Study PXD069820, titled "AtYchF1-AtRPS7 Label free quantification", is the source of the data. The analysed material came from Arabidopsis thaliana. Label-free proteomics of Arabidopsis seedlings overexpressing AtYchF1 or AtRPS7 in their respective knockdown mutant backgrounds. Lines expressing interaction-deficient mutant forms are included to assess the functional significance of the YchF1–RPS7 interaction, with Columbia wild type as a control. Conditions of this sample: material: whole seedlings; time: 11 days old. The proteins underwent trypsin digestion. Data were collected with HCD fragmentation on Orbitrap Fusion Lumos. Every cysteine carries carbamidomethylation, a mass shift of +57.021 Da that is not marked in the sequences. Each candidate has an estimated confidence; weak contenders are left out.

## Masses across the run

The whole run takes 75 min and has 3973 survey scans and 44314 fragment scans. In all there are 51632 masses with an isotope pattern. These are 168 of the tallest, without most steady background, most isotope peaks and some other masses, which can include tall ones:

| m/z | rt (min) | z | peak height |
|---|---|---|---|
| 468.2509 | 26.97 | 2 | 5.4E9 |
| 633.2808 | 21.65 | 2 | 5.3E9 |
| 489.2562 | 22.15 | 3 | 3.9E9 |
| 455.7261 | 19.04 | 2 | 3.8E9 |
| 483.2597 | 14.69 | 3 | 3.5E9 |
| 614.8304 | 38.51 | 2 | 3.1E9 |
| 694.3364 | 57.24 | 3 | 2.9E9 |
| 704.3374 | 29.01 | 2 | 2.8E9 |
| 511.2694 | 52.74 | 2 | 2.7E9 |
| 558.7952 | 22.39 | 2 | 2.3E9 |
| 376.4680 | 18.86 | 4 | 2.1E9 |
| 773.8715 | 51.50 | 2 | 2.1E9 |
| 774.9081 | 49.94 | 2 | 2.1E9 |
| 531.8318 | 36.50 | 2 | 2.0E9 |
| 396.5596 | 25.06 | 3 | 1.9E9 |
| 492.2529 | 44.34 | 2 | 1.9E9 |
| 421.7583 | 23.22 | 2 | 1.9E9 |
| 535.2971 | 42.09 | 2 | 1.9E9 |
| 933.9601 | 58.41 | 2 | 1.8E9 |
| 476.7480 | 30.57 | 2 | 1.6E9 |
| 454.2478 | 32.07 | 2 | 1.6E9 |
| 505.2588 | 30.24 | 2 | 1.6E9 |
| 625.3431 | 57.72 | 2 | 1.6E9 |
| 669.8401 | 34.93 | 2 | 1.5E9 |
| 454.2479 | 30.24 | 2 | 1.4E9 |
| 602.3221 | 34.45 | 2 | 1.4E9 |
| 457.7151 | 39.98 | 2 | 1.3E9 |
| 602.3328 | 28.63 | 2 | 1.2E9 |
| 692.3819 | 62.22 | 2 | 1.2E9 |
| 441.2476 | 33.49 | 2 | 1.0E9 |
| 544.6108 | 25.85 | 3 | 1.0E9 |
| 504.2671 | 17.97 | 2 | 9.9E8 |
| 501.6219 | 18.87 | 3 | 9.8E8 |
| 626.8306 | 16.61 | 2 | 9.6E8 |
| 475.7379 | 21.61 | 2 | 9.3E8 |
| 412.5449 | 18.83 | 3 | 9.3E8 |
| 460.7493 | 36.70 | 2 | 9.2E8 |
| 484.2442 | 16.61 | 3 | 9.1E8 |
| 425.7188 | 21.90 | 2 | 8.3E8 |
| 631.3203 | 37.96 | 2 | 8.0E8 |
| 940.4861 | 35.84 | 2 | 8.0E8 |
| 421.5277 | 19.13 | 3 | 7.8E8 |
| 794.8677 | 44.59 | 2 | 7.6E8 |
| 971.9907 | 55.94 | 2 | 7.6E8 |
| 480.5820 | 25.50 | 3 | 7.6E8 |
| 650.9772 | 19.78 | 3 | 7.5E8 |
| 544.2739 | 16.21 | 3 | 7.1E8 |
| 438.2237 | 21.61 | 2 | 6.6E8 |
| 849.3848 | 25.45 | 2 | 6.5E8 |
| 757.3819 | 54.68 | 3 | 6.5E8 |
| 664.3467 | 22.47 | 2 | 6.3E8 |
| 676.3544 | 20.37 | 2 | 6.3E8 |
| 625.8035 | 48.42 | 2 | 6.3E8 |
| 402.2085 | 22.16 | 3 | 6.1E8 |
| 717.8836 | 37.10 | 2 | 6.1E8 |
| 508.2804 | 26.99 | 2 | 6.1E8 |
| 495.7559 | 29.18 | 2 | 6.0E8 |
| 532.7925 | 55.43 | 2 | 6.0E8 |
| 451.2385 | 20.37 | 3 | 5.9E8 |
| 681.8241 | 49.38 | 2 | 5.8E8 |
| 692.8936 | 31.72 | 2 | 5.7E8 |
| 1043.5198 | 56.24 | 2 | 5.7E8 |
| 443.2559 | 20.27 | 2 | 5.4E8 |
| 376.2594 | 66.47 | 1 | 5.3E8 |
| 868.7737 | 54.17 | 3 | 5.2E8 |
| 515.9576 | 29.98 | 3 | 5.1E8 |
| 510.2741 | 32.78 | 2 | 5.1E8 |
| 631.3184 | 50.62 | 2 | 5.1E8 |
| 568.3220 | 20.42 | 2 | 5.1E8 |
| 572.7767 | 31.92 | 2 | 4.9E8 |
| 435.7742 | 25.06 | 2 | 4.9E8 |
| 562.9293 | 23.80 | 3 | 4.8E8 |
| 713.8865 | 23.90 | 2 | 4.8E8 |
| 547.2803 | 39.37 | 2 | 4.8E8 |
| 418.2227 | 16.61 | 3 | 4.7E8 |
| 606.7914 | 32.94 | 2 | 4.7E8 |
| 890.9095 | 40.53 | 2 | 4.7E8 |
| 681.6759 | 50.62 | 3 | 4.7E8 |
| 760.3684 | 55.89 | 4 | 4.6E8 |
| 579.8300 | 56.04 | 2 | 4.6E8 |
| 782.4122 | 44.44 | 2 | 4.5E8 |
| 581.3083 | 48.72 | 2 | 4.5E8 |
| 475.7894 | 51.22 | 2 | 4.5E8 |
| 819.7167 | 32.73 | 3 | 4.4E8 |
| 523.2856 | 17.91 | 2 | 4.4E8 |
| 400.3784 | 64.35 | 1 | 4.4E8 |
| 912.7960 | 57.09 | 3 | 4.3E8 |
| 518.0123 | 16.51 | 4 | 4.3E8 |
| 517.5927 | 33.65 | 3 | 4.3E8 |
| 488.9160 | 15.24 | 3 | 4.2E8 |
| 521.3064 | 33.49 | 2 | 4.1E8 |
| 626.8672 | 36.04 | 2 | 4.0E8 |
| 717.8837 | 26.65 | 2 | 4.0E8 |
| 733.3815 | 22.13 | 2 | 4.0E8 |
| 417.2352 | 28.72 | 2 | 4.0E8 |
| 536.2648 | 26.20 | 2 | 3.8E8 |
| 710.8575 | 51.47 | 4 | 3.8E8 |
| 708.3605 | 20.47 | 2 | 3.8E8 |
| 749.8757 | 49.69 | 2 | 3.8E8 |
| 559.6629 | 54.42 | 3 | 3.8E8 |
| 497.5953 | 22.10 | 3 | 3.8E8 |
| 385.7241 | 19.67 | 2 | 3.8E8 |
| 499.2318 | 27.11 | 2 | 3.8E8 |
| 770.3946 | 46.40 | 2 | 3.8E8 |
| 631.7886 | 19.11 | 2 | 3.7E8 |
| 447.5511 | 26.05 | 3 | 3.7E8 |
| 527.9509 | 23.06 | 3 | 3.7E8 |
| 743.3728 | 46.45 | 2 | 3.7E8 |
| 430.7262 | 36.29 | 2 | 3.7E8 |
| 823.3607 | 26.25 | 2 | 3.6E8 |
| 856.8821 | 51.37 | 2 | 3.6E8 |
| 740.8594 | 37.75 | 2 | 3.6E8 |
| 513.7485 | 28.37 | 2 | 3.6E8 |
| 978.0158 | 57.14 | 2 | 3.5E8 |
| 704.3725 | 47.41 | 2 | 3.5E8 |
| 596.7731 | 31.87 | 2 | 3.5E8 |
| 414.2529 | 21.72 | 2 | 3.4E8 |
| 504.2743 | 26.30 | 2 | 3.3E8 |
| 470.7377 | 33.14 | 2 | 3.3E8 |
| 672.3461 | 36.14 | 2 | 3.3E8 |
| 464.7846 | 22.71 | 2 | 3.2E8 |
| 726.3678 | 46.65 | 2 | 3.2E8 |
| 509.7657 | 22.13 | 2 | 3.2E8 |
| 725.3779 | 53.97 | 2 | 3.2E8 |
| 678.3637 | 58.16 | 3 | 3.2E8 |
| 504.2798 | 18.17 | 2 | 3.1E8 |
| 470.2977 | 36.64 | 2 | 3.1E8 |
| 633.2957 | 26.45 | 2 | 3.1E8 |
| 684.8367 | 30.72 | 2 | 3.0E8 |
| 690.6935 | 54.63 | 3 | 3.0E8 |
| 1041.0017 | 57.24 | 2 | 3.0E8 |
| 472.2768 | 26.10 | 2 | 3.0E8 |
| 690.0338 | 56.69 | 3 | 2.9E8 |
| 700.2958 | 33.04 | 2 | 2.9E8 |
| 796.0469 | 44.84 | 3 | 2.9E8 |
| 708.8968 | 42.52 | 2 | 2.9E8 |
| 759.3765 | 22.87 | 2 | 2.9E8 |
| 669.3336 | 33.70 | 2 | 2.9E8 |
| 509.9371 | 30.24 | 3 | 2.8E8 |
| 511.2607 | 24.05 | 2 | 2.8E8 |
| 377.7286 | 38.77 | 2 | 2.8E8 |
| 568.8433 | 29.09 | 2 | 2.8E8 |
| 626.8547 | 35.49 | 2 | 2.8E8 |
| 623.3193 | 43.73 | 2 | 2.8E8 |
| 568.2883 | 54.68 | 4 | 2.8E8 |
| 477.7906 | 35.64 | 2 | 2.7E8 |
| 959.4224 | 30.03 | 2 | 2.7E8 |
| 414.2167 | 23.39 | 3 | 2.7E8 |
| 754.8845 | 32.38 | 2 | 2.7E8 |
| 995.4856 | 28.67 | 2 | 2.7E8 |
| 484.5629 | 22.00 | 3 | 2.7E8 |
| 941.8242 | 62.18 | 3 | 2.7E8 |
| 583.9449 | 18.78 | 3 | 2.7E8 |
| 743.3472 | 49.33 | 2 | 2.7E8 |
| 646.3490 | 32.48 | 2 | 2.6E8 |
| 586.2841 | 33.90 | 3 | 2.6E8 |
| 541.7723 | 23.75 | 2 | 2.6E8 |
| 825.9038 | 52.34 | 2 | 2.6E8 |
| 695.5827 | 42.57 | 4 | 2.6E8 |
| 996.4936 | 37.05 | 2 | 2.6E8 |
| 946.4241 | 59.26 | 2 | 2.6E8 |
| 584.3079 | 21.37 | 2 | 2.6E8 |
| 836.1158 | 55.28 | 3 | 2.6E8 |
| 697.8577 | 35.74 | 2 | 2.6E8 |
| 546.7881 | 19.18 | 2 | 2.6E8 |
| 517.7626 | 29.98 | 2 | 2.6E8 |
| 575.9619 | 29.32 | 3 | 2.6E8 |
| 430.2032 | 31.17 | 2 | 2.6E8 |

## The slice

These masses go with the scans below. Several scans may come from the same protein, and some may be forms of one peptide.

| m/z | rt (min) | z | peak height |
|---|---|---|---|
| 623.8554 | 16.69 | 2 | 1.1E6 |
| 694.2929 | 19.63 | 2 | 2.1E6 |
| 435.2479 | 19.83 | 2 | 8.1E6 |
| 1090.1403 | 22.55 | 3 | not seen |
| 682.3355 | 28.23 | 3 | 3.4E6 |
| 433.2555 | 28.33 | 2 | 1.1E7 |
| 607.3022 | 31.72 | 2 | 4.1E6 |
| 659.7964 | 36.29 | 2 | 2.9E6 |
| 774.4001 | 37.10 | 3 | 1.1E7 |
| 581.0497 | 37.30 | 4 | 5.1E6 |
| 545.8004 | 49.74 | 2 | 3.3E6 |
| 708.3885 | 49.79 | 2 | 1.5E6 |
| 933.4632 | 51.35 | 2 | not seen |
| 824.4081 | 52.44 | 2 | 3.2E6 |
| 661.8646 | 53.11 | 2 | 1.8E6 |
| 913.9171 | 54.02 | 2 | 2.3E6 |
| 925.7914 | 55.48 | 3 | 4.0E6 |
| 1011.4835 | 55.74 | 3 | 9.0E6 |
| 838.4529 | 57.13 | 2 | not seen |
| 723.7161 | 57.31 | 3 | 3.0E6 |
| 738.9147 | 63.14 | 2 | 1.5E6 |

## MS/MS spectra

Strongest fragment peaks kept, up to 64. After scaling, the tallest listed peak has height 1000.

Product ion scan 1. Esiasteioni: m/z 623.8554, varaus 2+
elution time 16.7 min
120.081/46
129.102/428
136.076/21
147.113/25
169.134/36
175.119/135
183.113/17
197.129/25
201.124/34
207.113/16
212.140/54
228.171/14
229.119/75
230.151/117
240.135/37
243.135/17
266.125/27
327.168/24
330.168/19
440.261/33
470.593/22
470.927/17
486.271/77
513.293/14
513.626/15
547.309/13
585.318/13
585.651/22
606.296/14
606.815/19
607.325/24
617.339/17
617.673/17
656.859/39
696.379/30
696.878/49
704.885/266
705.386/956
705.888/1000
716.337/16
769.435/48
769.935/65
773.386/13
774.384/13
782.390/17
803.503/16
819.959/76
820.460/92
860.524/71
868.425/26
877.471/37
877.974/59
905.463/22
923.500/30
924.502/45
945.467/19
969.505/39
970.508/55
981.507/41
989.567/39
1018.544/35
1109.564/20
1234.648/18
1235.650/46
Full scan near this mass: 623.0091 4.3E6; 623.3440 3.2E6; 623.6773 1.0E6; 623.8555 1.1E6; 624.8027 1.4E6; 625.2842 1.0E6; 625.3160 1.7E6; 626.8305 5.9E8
Candidate sequences: {"GSLEGSTGAVLKK": "90%"}
Interpreted peaks:
147.113: y1
803.503: y8
860.524: y9
989.567: y10
129.102: y1-H2O
486.271: y10-H2O^2
240.135: b3-H2O
230.151: a3

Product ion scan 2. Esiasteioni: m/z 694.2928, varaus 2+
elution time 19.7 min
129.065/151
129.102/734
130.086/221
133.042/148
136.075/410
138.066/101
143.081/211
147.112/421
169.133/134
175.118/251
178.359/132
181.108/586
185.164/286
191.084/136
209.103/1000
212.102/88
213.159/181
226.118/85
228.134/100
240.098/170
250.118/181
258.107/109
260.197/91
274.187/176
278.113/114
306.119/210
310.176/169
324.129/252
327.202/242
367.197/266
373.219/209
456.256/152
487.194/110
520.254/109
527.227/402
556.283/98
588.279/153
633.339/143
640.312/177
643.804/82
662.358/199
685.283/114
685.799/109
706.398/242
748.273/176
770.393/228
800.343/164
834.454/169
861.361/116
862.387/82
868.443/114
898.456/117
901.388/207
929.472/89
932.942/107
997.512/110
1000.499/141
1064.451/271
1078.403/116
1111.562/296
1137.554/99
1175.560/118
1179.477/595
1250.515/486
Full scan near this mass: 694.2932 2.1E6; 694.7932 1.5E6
Candidate sequences: {"HADYTCLCGYK": "99%"}
Interpreted peaks:
147.112: y1
310.176: y2
367.197: y3
527.227: y4
640.312: y5
800.343: y6
901.388: y7
1064.451: y8
1179.477: y9
1250.515: y10
209.103: b2
324.129: b3
487.194: b4
748.273: b6
861.361: b7
1078.403: b9
129.102: y1-H2O
130.086: y1-NH3
306.119: b3-H2O
181.108: a2
685.283: precursor-H2O^2
133.042: immonium C(cam)
136.075: immonium Y

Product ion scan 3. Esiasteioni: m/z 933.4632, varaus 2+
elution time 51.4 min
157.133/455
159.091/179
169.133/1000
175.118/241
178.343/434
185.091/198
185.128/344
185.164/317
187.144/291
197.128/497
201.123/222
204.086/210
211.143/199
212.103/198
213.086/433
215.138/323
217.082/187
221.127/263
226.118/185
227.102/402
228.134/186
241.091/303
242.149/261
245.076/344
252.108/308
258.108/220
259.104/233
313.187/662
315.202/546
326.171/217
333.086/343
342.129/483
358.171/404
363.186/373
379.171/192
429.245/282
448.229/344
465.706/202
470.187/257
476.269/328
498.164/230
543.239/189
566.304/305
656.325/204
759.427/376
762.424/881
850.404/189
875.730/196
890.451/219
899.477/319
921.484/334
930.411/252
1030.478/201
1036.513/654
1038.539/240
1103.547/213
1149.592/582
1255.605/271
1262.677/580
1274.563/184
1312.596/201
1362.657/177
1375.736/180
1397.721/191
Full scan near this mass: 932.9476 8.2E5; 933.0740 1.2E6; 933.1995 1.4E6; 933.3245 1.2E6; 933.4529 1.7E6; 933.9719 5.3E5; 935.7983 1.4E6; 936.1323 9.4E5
Candidate sequences: {"GCDASILLDSSGTIISEK": "90%"}
Interpreted peaks:
363.186: y3
476.269: y4
921.484: y9
1036.513: y10
1149.592: y11
1262.677: y12
333.086: b3

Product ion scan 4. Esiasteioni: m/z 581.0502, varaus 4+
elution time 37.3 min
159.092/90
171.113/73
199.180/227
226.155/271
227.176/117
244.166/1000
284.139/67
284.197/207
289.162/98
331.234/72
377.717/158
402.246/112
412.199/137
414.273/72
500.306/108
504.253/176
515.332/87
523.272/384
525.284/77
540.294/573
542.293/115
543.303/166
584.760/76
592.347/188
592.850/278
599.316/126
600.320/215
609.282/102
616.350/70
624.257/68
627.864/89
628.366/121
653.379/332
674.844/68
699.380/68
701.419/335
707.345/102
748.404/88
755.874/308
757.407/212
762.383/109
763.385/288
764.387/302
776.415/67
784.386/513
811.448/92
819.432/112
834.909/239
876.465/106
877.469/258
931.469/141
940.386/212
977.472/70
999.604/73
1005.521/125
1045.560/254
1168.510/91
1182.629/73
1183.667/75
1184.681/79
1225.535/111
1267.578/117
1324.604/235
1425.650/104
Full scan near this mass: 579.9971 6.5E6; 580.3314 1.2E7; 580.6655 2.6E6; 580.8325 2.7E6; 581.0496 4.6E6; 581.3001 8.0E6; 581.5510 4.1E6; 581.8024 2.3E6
Candidate sequences: {"KPWQITGPCAHPEYLEAVPK": "99%"}
Interpreted peaks:
244.166: y2
414.273: y4
1045.560: y9
1182.629: y10
707.345: y12^2
755.874: y13^2
504.253: y13^3
784.386: y14^2
834.909: y15^2
226.155: b2
540.294: b4
653.379: b5
377.717: b6^2
811.448: b7
284.139: int. PW
412.199: int. PWQ
525.284: int. PWQI
159.092: immonium W
Likely also present: GILLYGPPGSGK/2 at m/z 579.83, with b2 171.113, b3 284.197, y6 542.293, y7 599.316, y8 762.383

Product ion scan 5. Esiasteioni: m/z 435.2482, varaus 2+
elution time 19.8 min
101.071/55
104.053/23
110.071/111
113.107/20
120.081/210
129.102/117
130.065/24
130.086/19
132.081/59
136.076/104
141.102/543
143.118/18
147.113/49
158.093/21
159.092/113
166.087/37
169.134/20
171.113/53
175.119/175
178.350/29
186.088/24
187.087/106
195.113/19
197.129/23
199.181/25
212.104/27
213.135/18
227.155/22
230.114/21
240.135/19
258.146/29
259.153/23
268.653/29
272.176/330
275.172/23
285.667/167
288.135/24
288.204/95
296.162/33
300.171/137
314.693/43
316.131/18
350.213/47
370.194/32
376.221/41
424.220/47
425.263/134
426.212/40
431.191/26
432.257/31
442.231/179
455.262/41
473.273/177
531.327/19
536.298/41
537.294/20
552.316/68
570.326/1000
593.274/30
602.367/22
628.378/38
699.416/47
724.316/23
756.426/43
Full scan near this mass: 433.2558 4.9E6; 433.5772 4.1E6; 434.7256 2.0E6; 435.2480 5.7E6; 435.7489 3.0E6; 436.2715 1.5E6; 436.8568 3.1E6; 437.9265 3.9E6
Candidate sequences: {"IWPPTQK": "99%"}
Interpreted peaks:
147.113: y1
275.172: y2
376.221: y3
473.273: y4
570.326: y5
285.667: y5^2
300.171: b2
129.102: y1-H2O
130.086: y1-NH3
258.146: y2-NH3
455.262: y4-H2O
552.316: y5-H2O
370.194: y6-NH3^2
272.176: a2
195.113: int. PP
212.104: int. TQ-H2O
230.114: int. TQ
296.162: int. PPT
424.220: int. PPTQ
101.071: immonium Q
159.092: immonium W

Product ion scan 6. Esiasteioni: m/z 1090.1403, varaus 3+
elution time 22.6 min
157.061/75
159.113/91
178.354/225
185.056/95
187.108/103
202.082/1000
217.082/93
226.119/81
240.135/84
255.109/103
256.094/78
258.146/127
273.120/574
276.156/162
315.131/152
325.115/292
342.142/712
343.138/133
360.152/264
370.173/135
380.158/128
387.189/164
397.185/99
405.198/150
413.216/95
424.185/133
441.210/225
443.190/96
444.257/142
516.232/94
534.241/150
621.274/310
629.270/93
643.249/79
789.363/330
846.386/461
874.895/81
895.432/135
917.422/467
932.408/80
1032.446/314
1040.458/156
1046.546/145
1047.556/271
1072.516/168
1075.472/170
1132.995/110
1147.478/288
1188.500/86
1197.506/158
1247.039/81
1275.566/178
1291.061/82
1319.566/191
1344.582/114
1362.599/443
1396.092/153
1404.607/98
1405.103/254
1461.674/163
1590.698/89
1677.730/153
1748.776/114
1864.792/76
Candidate sequences: {"SNASVGN(deam)GSVEDANTDASEVSKDDAGPASEEEK at M+1": "50%", "SNASVGNGSVEDANTDASEVSKDDAGPASEEEK at M+2": "40%"}
Deamidation and a 13C precursor both add about 1 Da.
Interpreted peaks for the first candidate:
276.156: y2
405.198: y3
534.241: y4
621.274: y5
789.363: y7
846.386: y8
917.422: y9
1032.446: y10
1147.478: y11
1275.566: y12
1362.599: y13
1461.674: y14
1590.698: y15
1677.730: y16
1748.776: y17
874.895: y17^2
932.408: y18^2
1075.472: y21^2
1132.995: y22^2
1197.506: y23^2
1247.039: y24^2
1405.103: y28^2
202.082: b2
273.120: b3
360.152: b4
258.146: y2-H2O
387.189: y3-H2O
516.232: y4-H2O
1344.582: y13-H2O
1188.500: y23-H2O^2
1396.092: y28-H2O^2
185.056: b2-NH3
255.109: b3-H2O
256.094: b3-NH3
342.142: b4-H2O
441.210: b5-H2O
159.113: int. SV-CO
187.108: int. SV
217.082: int. TD
226.119: int. AGP

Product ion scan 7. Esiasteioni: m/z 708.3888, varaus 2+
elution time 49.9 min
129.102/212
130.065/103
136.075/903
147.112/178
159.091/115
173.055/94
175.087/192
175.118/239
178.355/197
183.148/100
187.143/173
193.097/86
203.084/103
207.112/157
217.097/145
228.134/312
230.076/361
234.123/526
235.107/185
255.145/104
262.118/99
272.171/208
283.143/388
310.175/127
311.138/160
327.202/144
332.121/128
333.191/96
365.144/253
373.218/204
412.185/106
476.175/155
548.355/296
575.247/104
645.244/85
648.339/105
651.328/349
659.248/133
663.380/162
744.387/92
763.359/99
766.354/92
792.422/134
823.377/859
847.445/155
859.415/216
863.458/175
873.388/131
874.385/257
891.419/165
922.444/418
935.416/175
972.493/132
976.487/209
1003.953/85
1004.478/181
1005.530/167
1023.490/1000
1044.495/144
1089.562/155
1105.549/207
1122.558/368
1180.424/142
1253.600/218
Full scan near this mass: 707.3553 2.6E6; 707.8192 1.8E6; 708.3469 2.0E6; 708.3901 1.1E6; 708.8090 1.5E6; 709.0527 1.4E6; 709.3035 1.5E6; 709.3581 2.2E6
Candidate sequences: {"INVLEAQLSCLR": "90%"}
Interpreted peaks:
175.118: y1
648.339: y5
847.445: y7
976.487: y8
1089.562: y9
228.134: b2
327.202: b3
310.175: b3-NH3

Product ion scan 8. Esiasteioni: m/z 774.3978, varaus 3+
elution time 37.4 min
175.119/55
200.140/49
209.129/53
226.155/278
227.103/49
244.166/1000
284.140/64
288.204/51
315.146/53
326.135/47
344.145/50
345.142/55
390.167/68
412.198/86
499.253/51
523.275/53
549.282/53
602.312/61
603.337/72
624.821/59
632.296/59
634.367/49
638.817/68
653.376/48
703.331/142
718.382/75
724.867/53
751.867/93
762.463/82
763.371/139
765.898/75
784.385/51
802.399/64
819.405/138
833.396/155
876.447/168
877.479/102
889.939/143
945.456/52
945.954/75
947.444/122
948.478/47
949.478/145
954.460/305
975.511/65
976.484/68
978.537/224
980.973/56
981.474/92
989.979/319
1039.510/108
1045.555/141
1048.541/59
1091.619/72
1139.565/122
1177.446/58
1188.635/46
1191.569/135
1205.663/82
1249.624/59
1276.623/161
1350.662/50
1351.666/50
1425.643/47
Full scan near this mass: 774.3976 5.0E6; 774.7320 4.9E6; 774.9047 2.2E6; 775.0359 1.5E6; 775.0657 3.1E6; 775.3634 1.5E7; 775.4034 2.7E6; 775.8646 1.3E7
The same neutral mass as scan 4, at another charge and at about the same time. Recurring here: that scan's b2, b5, y2, y9 and y14^2.
Candidate sequences: {"KPWQITGPCAHPEYLEAVPK": "98%"}
Interpreted peaks:
244.166: y2
1045.555: y9
784.385: y14^2
226.155: b2
653.376: b5
1139.565: b10
1276.623: b11
638.817: b11^2
751.867: b13^2
833.396: b14^2
889.939: b15^2
954.460: b16^2
989.979: b17^2
1039.510: b18^2
209.129: b2-NH3
945.456: b16-H2O^2
945.954: b16-NH3^2
980.973: b17-H2O^2
981.474: b17-NH3^2
227.103: int. PE
284.140: int. PW
315.146: int. WQ
390.167: int. PEY
412.198: int. PWQ
632.296: int. PEYLE
703.331: int. PEYLEA
Likely also present: VPTSNVSVVDLTCR/2 at m/z 773.90, with y1 175.119, b5 499.253, y4 549.282, y8 949.478, y9 1048.541, y11 1249.624, y12 1350.662

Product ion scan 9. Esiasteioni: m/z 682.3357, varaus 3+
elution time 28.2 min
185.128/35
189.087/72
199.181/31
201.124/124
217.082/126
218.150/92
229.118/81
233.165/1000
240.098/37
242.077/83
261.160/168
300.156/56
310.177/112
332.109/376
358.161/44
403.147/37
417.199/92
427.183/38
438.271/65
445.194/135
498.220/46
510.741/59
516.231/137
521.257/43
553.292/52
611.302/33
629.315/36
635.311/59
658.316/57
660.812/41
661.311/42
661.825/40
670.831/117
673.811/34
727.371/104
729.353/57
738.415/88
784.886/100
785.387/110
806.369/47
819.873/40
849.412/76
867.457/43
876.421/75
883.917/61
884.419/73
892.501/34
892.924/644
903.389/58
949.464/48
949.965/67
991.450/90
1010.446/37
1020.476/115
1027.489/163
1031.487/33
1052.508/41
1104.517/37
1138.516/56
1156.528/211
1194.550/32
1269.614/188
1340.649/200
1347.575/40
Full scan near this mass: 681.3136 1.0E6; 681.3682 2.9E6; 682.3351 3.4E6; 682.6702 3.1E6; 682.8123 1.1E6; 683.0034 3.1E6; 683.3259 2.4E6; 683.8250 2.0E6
Candidate sequences: {"EGELASYMTRLASMESIR at M+1": "35%"}
Interpreted peaks:
635.311: y5
729.353: y12^2
1138.516: b10
661.825: b12^2
949.464: y17-NH3^2
949.965: y17-NH3^2 M+1

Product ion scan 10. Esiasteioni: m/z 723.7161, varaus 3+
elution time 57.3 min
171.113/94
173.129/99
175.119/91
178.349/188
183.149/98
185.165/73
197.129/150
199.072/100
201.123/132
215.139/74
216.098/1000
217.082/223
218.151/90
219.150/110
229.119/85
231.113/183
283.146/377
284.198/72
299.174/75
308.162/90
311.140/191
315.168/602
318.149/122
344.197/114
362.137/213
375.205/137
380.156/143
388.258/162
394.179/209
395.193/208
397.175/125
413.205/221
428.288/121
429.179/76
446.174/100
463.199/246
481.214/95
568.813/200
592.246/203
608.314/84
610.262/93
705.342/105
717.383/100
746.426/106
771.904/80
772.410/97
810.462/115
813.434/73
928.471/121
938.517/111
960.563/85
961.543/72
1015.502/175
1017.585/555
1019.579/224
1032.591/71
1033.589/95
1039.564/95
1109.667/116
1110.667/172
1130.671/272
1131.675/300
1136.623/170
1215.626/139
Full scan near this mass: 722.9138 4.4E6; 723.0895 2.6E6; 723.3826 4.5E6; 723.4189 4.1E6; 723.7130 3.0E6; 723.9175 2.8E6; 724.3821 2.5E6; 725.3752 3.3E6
Candidate sequences: {"QGLDLVDLVSLSGSHTIGNSR at M+1": "80%"}
Interpreted peaks:
175.119: y1
928.471: y9
1015.502: y10
1215.626: y12
608.314: y12^2
771.904: y15^2
299.174: b3
397.175: b4-NH3
1136.623: b11-NH3
717.383: precursor-H2O^3
772.410: y15^2 M+1

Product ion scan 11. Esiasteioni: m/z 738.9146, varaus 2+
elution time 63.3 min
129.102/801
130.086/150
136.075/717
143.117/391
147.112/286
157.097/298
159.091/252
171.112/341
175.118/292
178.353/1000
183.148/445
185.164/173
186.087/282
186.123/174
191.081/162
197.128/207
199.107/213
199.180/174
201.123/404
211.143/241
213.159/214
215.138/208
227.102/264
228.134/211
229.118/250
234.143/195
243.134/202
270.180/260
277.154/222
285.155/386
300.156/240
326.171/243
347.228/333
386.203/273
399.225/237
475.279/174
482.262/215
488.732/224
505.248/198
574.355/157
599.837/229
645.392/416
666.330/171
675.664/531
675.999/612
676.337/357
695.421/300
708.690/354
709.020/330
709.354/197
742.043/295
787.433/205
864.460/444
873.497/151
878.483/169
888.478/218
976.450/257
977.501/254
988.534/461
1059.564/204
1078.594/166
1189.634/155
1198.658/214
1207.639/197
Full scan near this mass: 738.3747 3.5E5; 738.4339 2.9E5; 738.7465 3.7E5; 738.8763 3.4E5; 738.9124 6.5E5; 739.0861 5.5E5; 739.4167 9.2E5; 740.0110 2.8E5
Candidate sequences: {"(carb)-LIETLSTESILSK": "85%"}
Interpreted peaks:
147.112: y1
234.143: y2
347.228: y3
864.460: y8
1078.594: y10
1207.639: y11
157.097: b1
270.180: b2
399.225: b3
130.086: y1-NH3
1189.634: y11-H2O
482.262: b4-H2O
129.102: a1

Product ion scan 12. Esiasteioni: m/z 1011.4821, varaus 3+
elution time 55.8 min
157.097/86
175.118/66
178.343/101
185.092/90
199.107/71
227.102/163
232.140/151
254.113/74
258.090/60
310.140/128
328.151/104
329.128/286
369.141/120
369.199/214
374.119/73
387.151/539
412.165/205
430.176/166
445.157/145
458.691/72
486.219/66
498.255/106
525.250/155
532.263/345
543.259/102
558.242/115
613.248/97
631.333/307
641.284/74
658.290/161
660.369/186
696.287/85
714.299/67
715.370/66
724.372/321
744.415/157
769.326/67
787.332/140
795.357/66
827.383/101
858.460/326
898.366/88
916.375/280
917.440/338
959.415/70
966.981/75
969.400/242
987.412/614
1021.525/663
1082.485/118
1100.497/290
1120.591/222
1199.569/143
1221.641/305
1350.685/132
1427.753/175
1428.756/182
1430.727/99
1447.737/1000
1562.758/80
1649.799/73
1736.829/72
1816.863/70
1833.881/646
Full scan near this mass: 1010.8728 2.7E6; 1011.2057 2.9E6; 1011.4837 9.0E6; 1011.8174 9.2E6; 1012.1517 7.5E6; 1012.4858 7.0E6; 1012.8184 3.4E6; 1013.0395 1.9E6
Candidate sequences: {"CPATIDEEAIVPSSDPETVYNIVYHGR": "85%", "PCATIDEEAIVPSSDPETVYNIVYHGR": "10%"}
The peaks leave doubt about the order of one residue pair.
Interpreted peaks for the first candidate:
175.118: y1
232.140: y2
369.199: y3
532.263: y4
631.333: y5
744.415: y6
858.460: y7
1021.525: y8
1120.591: y9
1221.641: y10
1350.685: y11
1447.737: y12
724.372: y12^2
1562.758: y13
1649.799: y14
1736.829: y15
1833.881: y16
917.440: y16^2
966.981: y17^2
258.090: b2
329.128: b3
430.176: b4
543.259: b5
658.290: b6
787.332: b7
916.375: b8
987.412: b9
1100.497: b10
1199.569: b11
715.370: y12-H2O^2
1816.863: y16-NH3
412.165: b4-H2O
525.250: b5-H2O
769.326: b7-H2O
898.366: b8-H2O
969.400: b9-H2O
1082.485: b10-H2O
959.415: a9
157.097: int. PS-CO
185.092: int. PS
199.107: int. PE-CO
227.102: int. PE
310.140: int. PET-H2O
328.151: int. PET
374.119: int. DEE
387.151: int. PSSD
445.157: int. DEEA
498.255: int. PATID
613.248: int. PSSDPE

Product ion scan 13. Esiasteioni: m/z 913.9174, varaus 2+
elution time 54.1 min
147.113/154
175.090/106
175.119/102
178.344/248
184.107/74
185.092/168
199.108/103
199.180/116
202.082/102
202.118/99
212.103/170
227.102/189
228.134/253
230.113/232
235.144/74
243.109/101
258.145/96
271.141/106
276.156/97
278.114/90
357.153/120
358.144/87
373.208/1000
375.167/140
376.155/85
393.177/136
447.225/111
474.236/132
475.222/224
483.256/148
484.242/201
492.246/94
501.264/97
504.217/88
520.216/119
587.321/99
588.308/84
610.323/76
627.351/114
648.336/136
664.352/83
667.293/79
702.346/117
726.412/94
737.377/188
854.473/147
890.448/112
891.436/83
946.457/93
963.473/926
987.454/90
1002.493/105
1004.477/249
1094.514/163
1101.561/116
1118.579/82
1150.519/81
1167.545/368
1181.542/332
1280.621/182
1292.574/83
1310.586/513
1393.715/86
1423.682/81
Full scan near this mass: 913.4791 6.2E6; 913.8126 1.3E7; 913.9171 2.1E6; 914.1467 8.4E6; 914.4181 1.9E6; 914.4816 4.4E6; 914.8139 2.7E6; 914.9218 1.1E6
Candidate sequences: {"AMSNIESMPEGFNMLR": "90%"}
Interpreted peaks:
175.119: y1
737.377: y6
963.473: y8
1094.514: y9
1181.542: y10
1310.586: y11
1423.682: y12
946.457: y8-NH3
1292.574: y11-H2O
175.090: a2
358.144: int. MPE
Likely also present: QTYVLDKNGVVQLIYNNQFQPEK/3 at m/z 913.48, with y1 147.113, b2 230.113, y2 276.156, y3 373.208, b3 393.177, b4 492.246, y4 501.264, y5 648.336, y8 1004.477, b10 1118.579, y9 1167.545, y10 1280.621, y11 1393.715

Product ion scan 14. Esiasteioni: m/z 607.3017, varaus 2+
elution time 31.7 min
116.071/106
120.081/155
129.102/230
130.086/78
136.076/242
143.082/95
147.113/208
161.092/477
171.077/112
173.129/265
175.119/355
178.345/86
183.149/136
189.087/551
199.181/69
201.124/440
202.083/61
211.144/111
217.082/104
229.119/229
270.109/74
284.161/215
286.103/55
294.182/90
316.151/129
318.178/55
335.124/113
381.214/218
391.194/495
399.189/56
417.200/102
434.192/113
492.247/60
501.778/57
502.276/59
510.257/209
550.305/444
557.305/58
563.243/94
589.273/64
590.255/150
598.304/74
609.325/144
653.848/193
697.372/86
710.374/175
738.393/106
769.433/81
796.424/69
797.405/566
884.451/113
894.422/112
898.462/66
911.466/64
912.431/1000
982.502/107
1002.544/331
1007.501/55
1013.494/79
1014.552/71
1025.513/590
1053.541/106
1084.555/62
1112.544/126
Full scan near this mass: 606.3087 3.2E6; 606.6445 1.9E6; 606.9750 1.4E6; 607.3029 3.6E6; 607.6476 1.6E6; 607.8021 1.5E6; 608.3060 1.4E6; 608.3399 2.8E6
Candidate sequences: {"TSLDSTVESFK": "99%"}
Interpreted peaks:
147.113: y1
294.182: y2
381.214: y3
510.257: y4
609.325: y5
710.374: y6
797.405: y7
912.431: y8
1025.513: y9
1112.544: y10
189.087: b2
417.200: b4
129.102: y1-H2O
130.086: y1-NH3
492.247: y4-H2O
894.422: y8-H2O
1007.501: y9-H2O
171.077: b2-H2O
284.161: b3-H2O
399.189: b4-H2O
161.092: a2
173.129: int. SL-CO
201.124: int. SL
217.082: int. ES
229.119: int. LD
316.151: int. SLD
120.081: immonium F

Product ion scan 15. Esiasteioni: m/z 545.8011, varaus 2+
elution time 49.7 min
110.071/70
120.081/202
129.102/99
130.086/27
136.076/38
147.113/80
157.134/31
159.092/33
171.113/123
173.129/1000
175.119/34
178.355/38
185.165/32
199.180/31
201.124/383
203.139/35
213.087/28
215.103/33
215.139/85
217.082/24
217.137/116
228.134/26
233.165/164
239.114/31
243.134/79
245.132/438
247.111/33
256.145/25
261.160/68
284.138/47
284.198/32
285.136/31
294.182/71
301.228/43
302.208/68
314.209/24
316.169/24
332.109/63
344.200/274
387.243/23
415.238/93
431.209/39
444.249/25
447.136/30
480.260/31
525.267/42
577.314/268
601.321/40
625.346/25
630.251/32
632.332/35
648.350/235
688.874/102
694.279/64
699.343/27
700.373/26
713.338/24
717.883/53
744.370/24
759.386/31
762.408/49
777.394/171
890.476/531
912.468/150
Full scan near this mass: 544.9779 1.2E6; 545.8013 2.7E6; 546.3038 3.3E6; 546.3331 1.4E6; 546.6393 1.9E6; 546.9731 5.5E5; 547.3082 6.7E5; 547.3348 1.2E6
Candidate sequences: {"TVLEAPWFK": "99%"}
Interpreted peaks:
147.113: y1
294.182: y2
480.260: y3
577.314: y4
648.350: y5
777.394: y6
890.476: y7
201.124: b2
314.209: b3
129.102: y1-H2O
130.086: y1-NH3
316.169: y5-NH3^2
759.386: y6-H2O
173.129: a2
215.139: int. LE-CO
243.134: int. LE
256.145: int. PW-CO
284.138: int. PW
431.209: int. PWF
120.081: immonium F
159.092: immonium W

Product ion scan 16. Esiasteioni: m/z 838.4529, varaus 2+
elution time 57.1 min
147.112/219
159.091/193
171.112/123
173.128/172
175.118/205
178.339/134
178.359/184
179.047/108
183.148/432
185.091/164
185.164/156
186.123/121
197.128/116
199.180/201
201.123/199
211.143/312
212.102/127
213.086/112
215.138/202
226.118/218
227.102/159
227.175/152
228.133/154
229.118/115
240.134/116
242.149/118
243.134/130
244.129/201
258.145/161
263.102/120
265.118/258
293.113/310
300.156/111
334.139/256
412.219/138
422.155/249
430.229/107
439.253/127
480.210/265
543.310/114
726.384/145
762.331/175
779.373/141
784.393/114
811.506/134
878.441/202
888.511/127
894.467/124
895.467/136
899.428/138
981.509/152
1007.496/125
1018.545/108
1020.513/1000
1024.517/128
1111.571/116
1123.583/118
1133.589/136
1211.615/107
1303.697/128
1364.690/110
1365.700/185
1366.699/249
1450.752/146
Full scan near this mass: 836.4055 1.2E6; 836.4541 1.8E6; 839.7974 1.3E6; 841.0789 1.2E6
Candidate sequences: {"STALGLIPLGTGSDFAR": "75%"}
Interpreted peaks:
175.118: y1
1020.513: y10
1133.589: y11
1303.697: y13
430.229: b5
543.310: b6
412.219: b5-H2O

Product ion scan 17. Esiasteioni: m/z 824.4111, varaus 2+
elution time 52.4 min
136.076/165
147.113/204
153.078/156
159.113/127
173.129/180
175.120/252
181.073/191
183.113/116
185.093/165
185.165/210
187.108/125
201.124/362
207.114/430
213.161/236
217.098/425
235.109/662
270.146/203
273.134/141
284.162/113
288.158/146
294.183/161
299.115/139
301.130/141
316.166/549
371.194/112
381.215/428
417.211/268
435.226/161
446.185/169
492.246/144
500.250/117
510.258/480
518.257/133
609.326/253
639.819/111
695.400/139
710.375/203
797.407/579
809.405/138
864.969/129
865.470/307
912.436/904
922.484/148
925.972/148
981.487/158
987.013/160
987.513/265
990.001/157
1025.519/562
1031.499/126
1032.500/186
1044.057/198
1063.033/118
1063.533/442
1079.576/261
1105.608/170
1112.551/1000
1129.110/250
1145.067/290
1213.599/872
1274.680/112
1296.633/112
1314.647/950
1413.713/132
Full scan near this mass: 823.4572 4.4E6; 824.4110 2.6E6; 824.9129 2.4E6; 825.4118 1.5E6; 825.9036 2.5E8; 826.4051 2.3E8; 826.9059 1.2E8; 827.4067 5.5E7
Relative to scan 14, the neutral mass is about 434.22 Da heavier. Shared peaks include scan 14's y3, y4, y5, y6, y7, y8, y9 and y10.
Candidate sequences: {"FSVTTSLDSTVESFK": "99%"}
Interpreted peaks:
147.113: y1
294.183: y2
381.215: y3
510.258: y4
609.326: y5
710.375: y6
797.407: y7
912.436: y8
1025.519: y9
1112.551: y10
1213.599: y11
1314.647: y12
1413.713: y13
235.109: b2
435.226: b4
492.246: y4-H2O
1296.633: y12-H2O
217.098: b2-H2O
316.166: b3-H2O
417.211: b4-H2O
207.114: a2
159.113: int. SV-CO
173.129: int. VT-CO
183.113: int. VT-H2O
187.108: int. SV
201.124: int. VT
270.146: int. SVT-H2O
288.158: int. SVT

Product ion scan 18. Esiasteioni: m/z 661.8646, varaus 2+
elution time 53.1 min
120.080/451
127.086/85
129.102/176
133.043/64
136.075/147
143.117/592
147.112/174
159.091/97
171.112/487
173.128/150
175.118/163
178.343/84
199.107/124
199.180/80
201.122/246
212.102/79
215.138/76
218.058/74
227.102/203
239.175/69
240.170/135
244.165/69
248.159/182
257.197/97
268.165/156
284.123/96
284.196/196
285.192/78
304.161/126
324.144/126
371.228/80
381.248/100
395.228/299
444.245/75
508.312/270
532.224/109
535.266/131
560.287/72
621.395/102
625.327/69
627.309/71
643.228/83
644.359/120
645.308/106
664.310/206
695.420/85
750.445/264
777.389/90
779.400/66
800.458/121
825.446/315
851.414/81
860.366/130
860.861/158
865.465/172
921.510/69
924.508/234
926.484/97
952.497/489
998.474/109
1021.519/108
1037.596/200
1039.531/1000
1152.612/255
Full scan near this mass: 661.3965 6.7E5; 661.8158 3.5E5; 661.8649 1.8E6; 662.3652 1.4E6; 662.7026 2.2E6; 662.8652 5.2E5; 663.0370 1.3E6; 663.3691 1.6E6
Candidate sequences: {"GLLSSDEILFTK": "99%"}
Interpreted peaks:
147.112: y1
248.159: y2
395.228: y3
508.312: y4
621.395: y5
750.445: y6
865.465: y7
952.497: y8
1039.531: y9
1152.612: y10
171.112: b2
284.196: b3
371.228: b4
129.102: y1-H2O
1021.519: y9-H2O
143.117: a2
173.128: int. LS-CO
201.122: int. LS
120.080: immonium F

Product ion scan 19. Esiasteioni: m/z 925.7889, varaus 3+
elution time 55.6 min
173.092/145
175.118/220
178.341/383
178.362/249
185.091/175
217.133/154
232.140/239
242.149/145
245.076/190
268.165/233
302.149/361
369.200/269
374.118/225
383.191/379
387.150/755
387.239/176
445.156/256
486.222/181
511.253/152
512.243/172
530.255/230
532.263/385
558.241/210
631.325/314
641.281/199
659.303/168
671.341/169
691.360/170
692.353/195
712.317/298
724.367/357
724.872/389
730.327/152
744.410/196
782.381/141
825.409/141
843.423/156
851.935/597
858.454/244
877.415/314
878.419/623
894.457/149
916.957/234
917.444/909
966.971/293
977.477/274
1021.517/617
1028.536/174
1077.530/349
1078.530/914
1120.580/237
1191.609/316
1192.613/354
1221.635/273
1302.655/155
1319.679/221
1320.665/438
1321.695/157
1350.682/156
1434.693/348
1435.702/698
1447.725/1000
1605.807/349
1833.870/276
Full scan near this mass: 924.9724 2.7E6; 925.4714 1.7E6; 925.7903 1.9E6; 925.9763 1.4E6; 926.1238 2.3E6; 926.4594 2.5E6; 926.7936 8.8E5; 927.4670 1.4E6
Compared with scan 12, the neutral mass is about 257.08 Da lighter. The peaks in common include that scan's y9, y10, y11, y12, y12^2, y16, y16^2 and y17^2. Shifted by that mass: that scan's b4 to 173.092 (b2 here), b7 to 530.255 (b5 here), b9 to 730.327 (b7 here), b10 to 843.423 (b8 here).
Candidate sequences: {"ATIDEEAIVPSSDPETVYNIVYHGR": "99%"}
Interpreted peaks:
175.118: y1
232.140: y2
369.200: y3
532.263: y4
631.325: y5
744.410: y6
858.454: y7
1021.517: y8
1120.580: y9
1221.635: y10
1350.682: y11
1447.725: y12
724.367: y12^2
825.409: y14^2
1833.870: y16
917.444: y16^2
966.971: y17^2
173.092: b2
530.255: b5
730.327: b7
843.423: b8
268.165: b3-H2O
383.191: b4-H2O
512.243: b5-H2O
641.281: b6-H2O
712.317: b7-H2O
185.091: int. PS
245.076: int. DE
374.118: int. DEE
387.150: int. PSSD
445.156: int. DEEA
724.872: y12^2 M+1

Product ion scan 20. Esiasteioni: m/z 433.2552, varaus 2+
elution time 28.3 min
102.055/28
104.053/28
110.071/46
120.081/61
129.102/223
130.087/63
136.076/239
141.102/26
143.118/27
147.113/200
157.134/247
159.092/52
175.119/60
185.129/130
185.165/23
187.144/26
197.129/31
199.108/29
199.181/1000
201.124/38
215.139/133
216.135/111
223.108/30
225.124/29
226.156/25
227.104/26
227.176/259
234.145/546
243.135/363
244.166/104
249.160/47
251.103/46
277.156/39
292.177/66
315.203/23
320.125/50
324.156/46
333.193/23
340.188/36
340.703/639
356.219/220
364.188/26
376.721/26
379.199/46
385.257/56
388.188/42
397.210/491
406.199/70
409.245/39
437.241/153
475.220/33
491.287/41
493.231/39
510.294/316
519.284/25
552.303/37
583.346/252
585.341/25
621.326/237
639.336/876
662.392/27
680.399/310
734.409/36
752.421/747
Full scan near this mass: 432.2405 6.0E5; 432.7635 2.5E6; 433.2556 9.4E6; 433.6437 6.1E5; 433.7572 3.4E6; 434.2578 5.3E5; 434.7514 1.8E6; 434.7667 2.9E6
Candidate sequences: {"ILELYSK": "99%"}
Interpreted peaks:
147.113: y1
234.145: y2
397.210: y3
510.294: y4
639.336: y5
752.421: y6
227.176: b2
356.219: b3
129.102: y1-H2O
130.087: y1-NH3
216.135: y2-H2O
379.199: y3-H2O
621.326: y5-H2O
734.409: y6-H2O
199.181: a2
215.139: int. LE-CO
223.108: int. YS-CO
225.124: int. LE-H2O
243.135: int. LE
249.160: int. LY-CO
251.103: int. YS
277.156: int. LY
364.188: int. LYS
388.188: int. ELY-H2O
406.199: int. ELY
493.231: int. ELYS
519.284: int. LELY
102.055: immonium E
136.076: immonium Y

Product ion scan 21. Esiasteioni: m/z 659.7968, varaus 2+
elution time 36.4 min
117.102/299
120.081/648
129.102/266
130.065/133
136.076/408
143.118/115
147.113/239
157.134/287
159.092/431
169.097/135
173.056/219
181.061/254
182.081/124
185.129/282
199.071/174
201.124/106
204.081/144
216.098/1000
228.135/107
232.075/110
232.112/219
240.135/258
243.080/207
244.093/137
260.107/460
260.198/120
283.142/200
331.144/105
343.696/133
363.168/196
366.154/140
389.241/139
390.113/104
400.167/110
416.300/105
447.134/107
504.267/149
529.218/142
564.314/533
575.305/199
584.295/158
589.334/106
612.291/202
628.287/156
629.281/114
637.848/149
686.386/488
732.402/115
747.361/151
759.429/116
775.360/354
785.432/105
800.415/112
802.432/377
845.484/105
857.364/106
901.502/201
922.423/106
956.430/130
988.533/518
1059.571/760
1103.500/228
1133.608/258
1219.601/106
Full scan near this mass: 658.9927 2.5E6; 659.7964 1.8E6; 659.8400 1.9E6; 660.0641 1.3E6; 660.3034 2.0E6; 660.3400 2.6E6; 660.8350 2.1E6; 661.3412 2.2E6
Candidate sequences: {"SQFVNNHYFY": "99%"}
Interpreted peaks:
182.081: y1
629.281: y4
857.364: y6
956.430: y7
1103.500: y8
216.098: b2
363.168: b3
199.071: b2-NH3
366.154: int. NNH
529.218: int. NNHY
120.081: immonium F
136.076: immonium Y

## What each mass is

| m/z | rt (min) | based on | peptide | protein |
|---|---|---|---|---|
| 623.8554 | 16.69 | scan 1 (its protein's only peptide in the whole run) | GSLEGSTGAVLKK | F4D11.190 (rests on one peptide) |
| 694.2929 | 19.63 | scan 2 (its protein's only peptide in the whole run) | HADYTCLCGYK | hypothetical protein (A0A7G2FJ33) (rests on one peptide) |
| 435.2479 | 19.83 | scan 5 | IWPPTQK | WPP2 (or a close relative) |
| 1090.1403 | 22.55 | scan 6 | SNASVGN(deam)GSVEDANTDASEVSKDDAGPASEEEK at M+1 (uncertain) | WPP2 |
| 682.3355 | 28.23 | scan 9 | EGELASYMTRLASMESIR at M+1 (only a guess) | GC5, if the peptide is right |
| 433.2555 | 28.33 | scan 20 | ILELYSK | WPP2 |
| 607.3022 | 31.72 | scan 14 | TSLDSTVESFK | DSK2A (or a close relative) |
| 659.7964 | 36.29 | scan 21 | SQFVNNHYFY | OEP161 |
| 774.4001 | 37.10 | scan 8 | KPWQITGPCAHPEYLEAVPK | F13G24.260 |
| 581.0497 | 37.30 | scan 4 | KPWQITGPCAHPEYLEAVPK | F13G24.260 |
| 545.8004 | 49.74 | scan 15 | TVLEAPWFK | 5FCL |
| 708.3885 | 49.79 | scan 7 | INVLEAQLSCLR | GC5 |
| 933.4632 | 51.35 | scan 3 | GCDASILLDSSGTIISEK | PER72 |
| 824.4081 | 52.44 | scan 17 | FSVTTSLDSTVESFK | DSK2A |
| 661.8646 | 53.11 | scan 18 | GLLSSDEILFTK | PER72 |
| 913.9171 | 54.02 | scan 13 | AMSNIESMPEGFNMLR | DSK2A (or a close relative) |
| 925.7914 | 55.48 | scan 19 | ATIDEEAIVPSSDPETVYNIVYHGR | F13G24.260 |
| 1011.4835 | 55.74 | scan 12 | CPATIDEEAIVPSSDPETVYNIVYHGR | F13G24.260 |
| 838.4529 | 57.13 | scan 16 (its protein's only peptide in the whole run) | STALGLIPLGTGSDFAR (uncertain) | LCKB2, if the peptide is right (rests on one peptide) |
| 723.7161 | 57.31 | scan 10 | QGLDLVDLVSLSGSHTIGNSR at M+1 (uncertain) | PER72, if the peptide is right |
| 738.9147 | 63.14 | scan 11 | (carb)-LIETLSTESILSK | WPP2 (or a close relative) |

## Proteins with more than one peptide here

- Scans 3 and 18: 2 peptides of Peroxidase 72 (PER72, Q9FJZ9). These scans cover residues 79-96 and 272-283 of its 336 residues. Scan 10 may belong here too.
- Scans 4, 8, 12 and 19: 3 peptides of Furry (F13G24.260, Q9SD78). These scans cover residues 22-41 and 49-75 of its 131 residues.
- Scans 5, 6, 11 and 20: 4 peptides of WPP domain-containing protein 2 (WPP2, Q9C500). These scans cover residues 60-66, 75-87, 125-131 and 145-177 of its 180 residues. 2 of the peptides could also come from a close relative.
- Scans 13, 14 and 17: 3 peptides of Ubiquitin domain-containing protein DSK2a (DSK2A, Q9SII9). These scans cover residues 30-44 and 238-253 of its 538 residues. 2 of the peptides could also come from a close relative.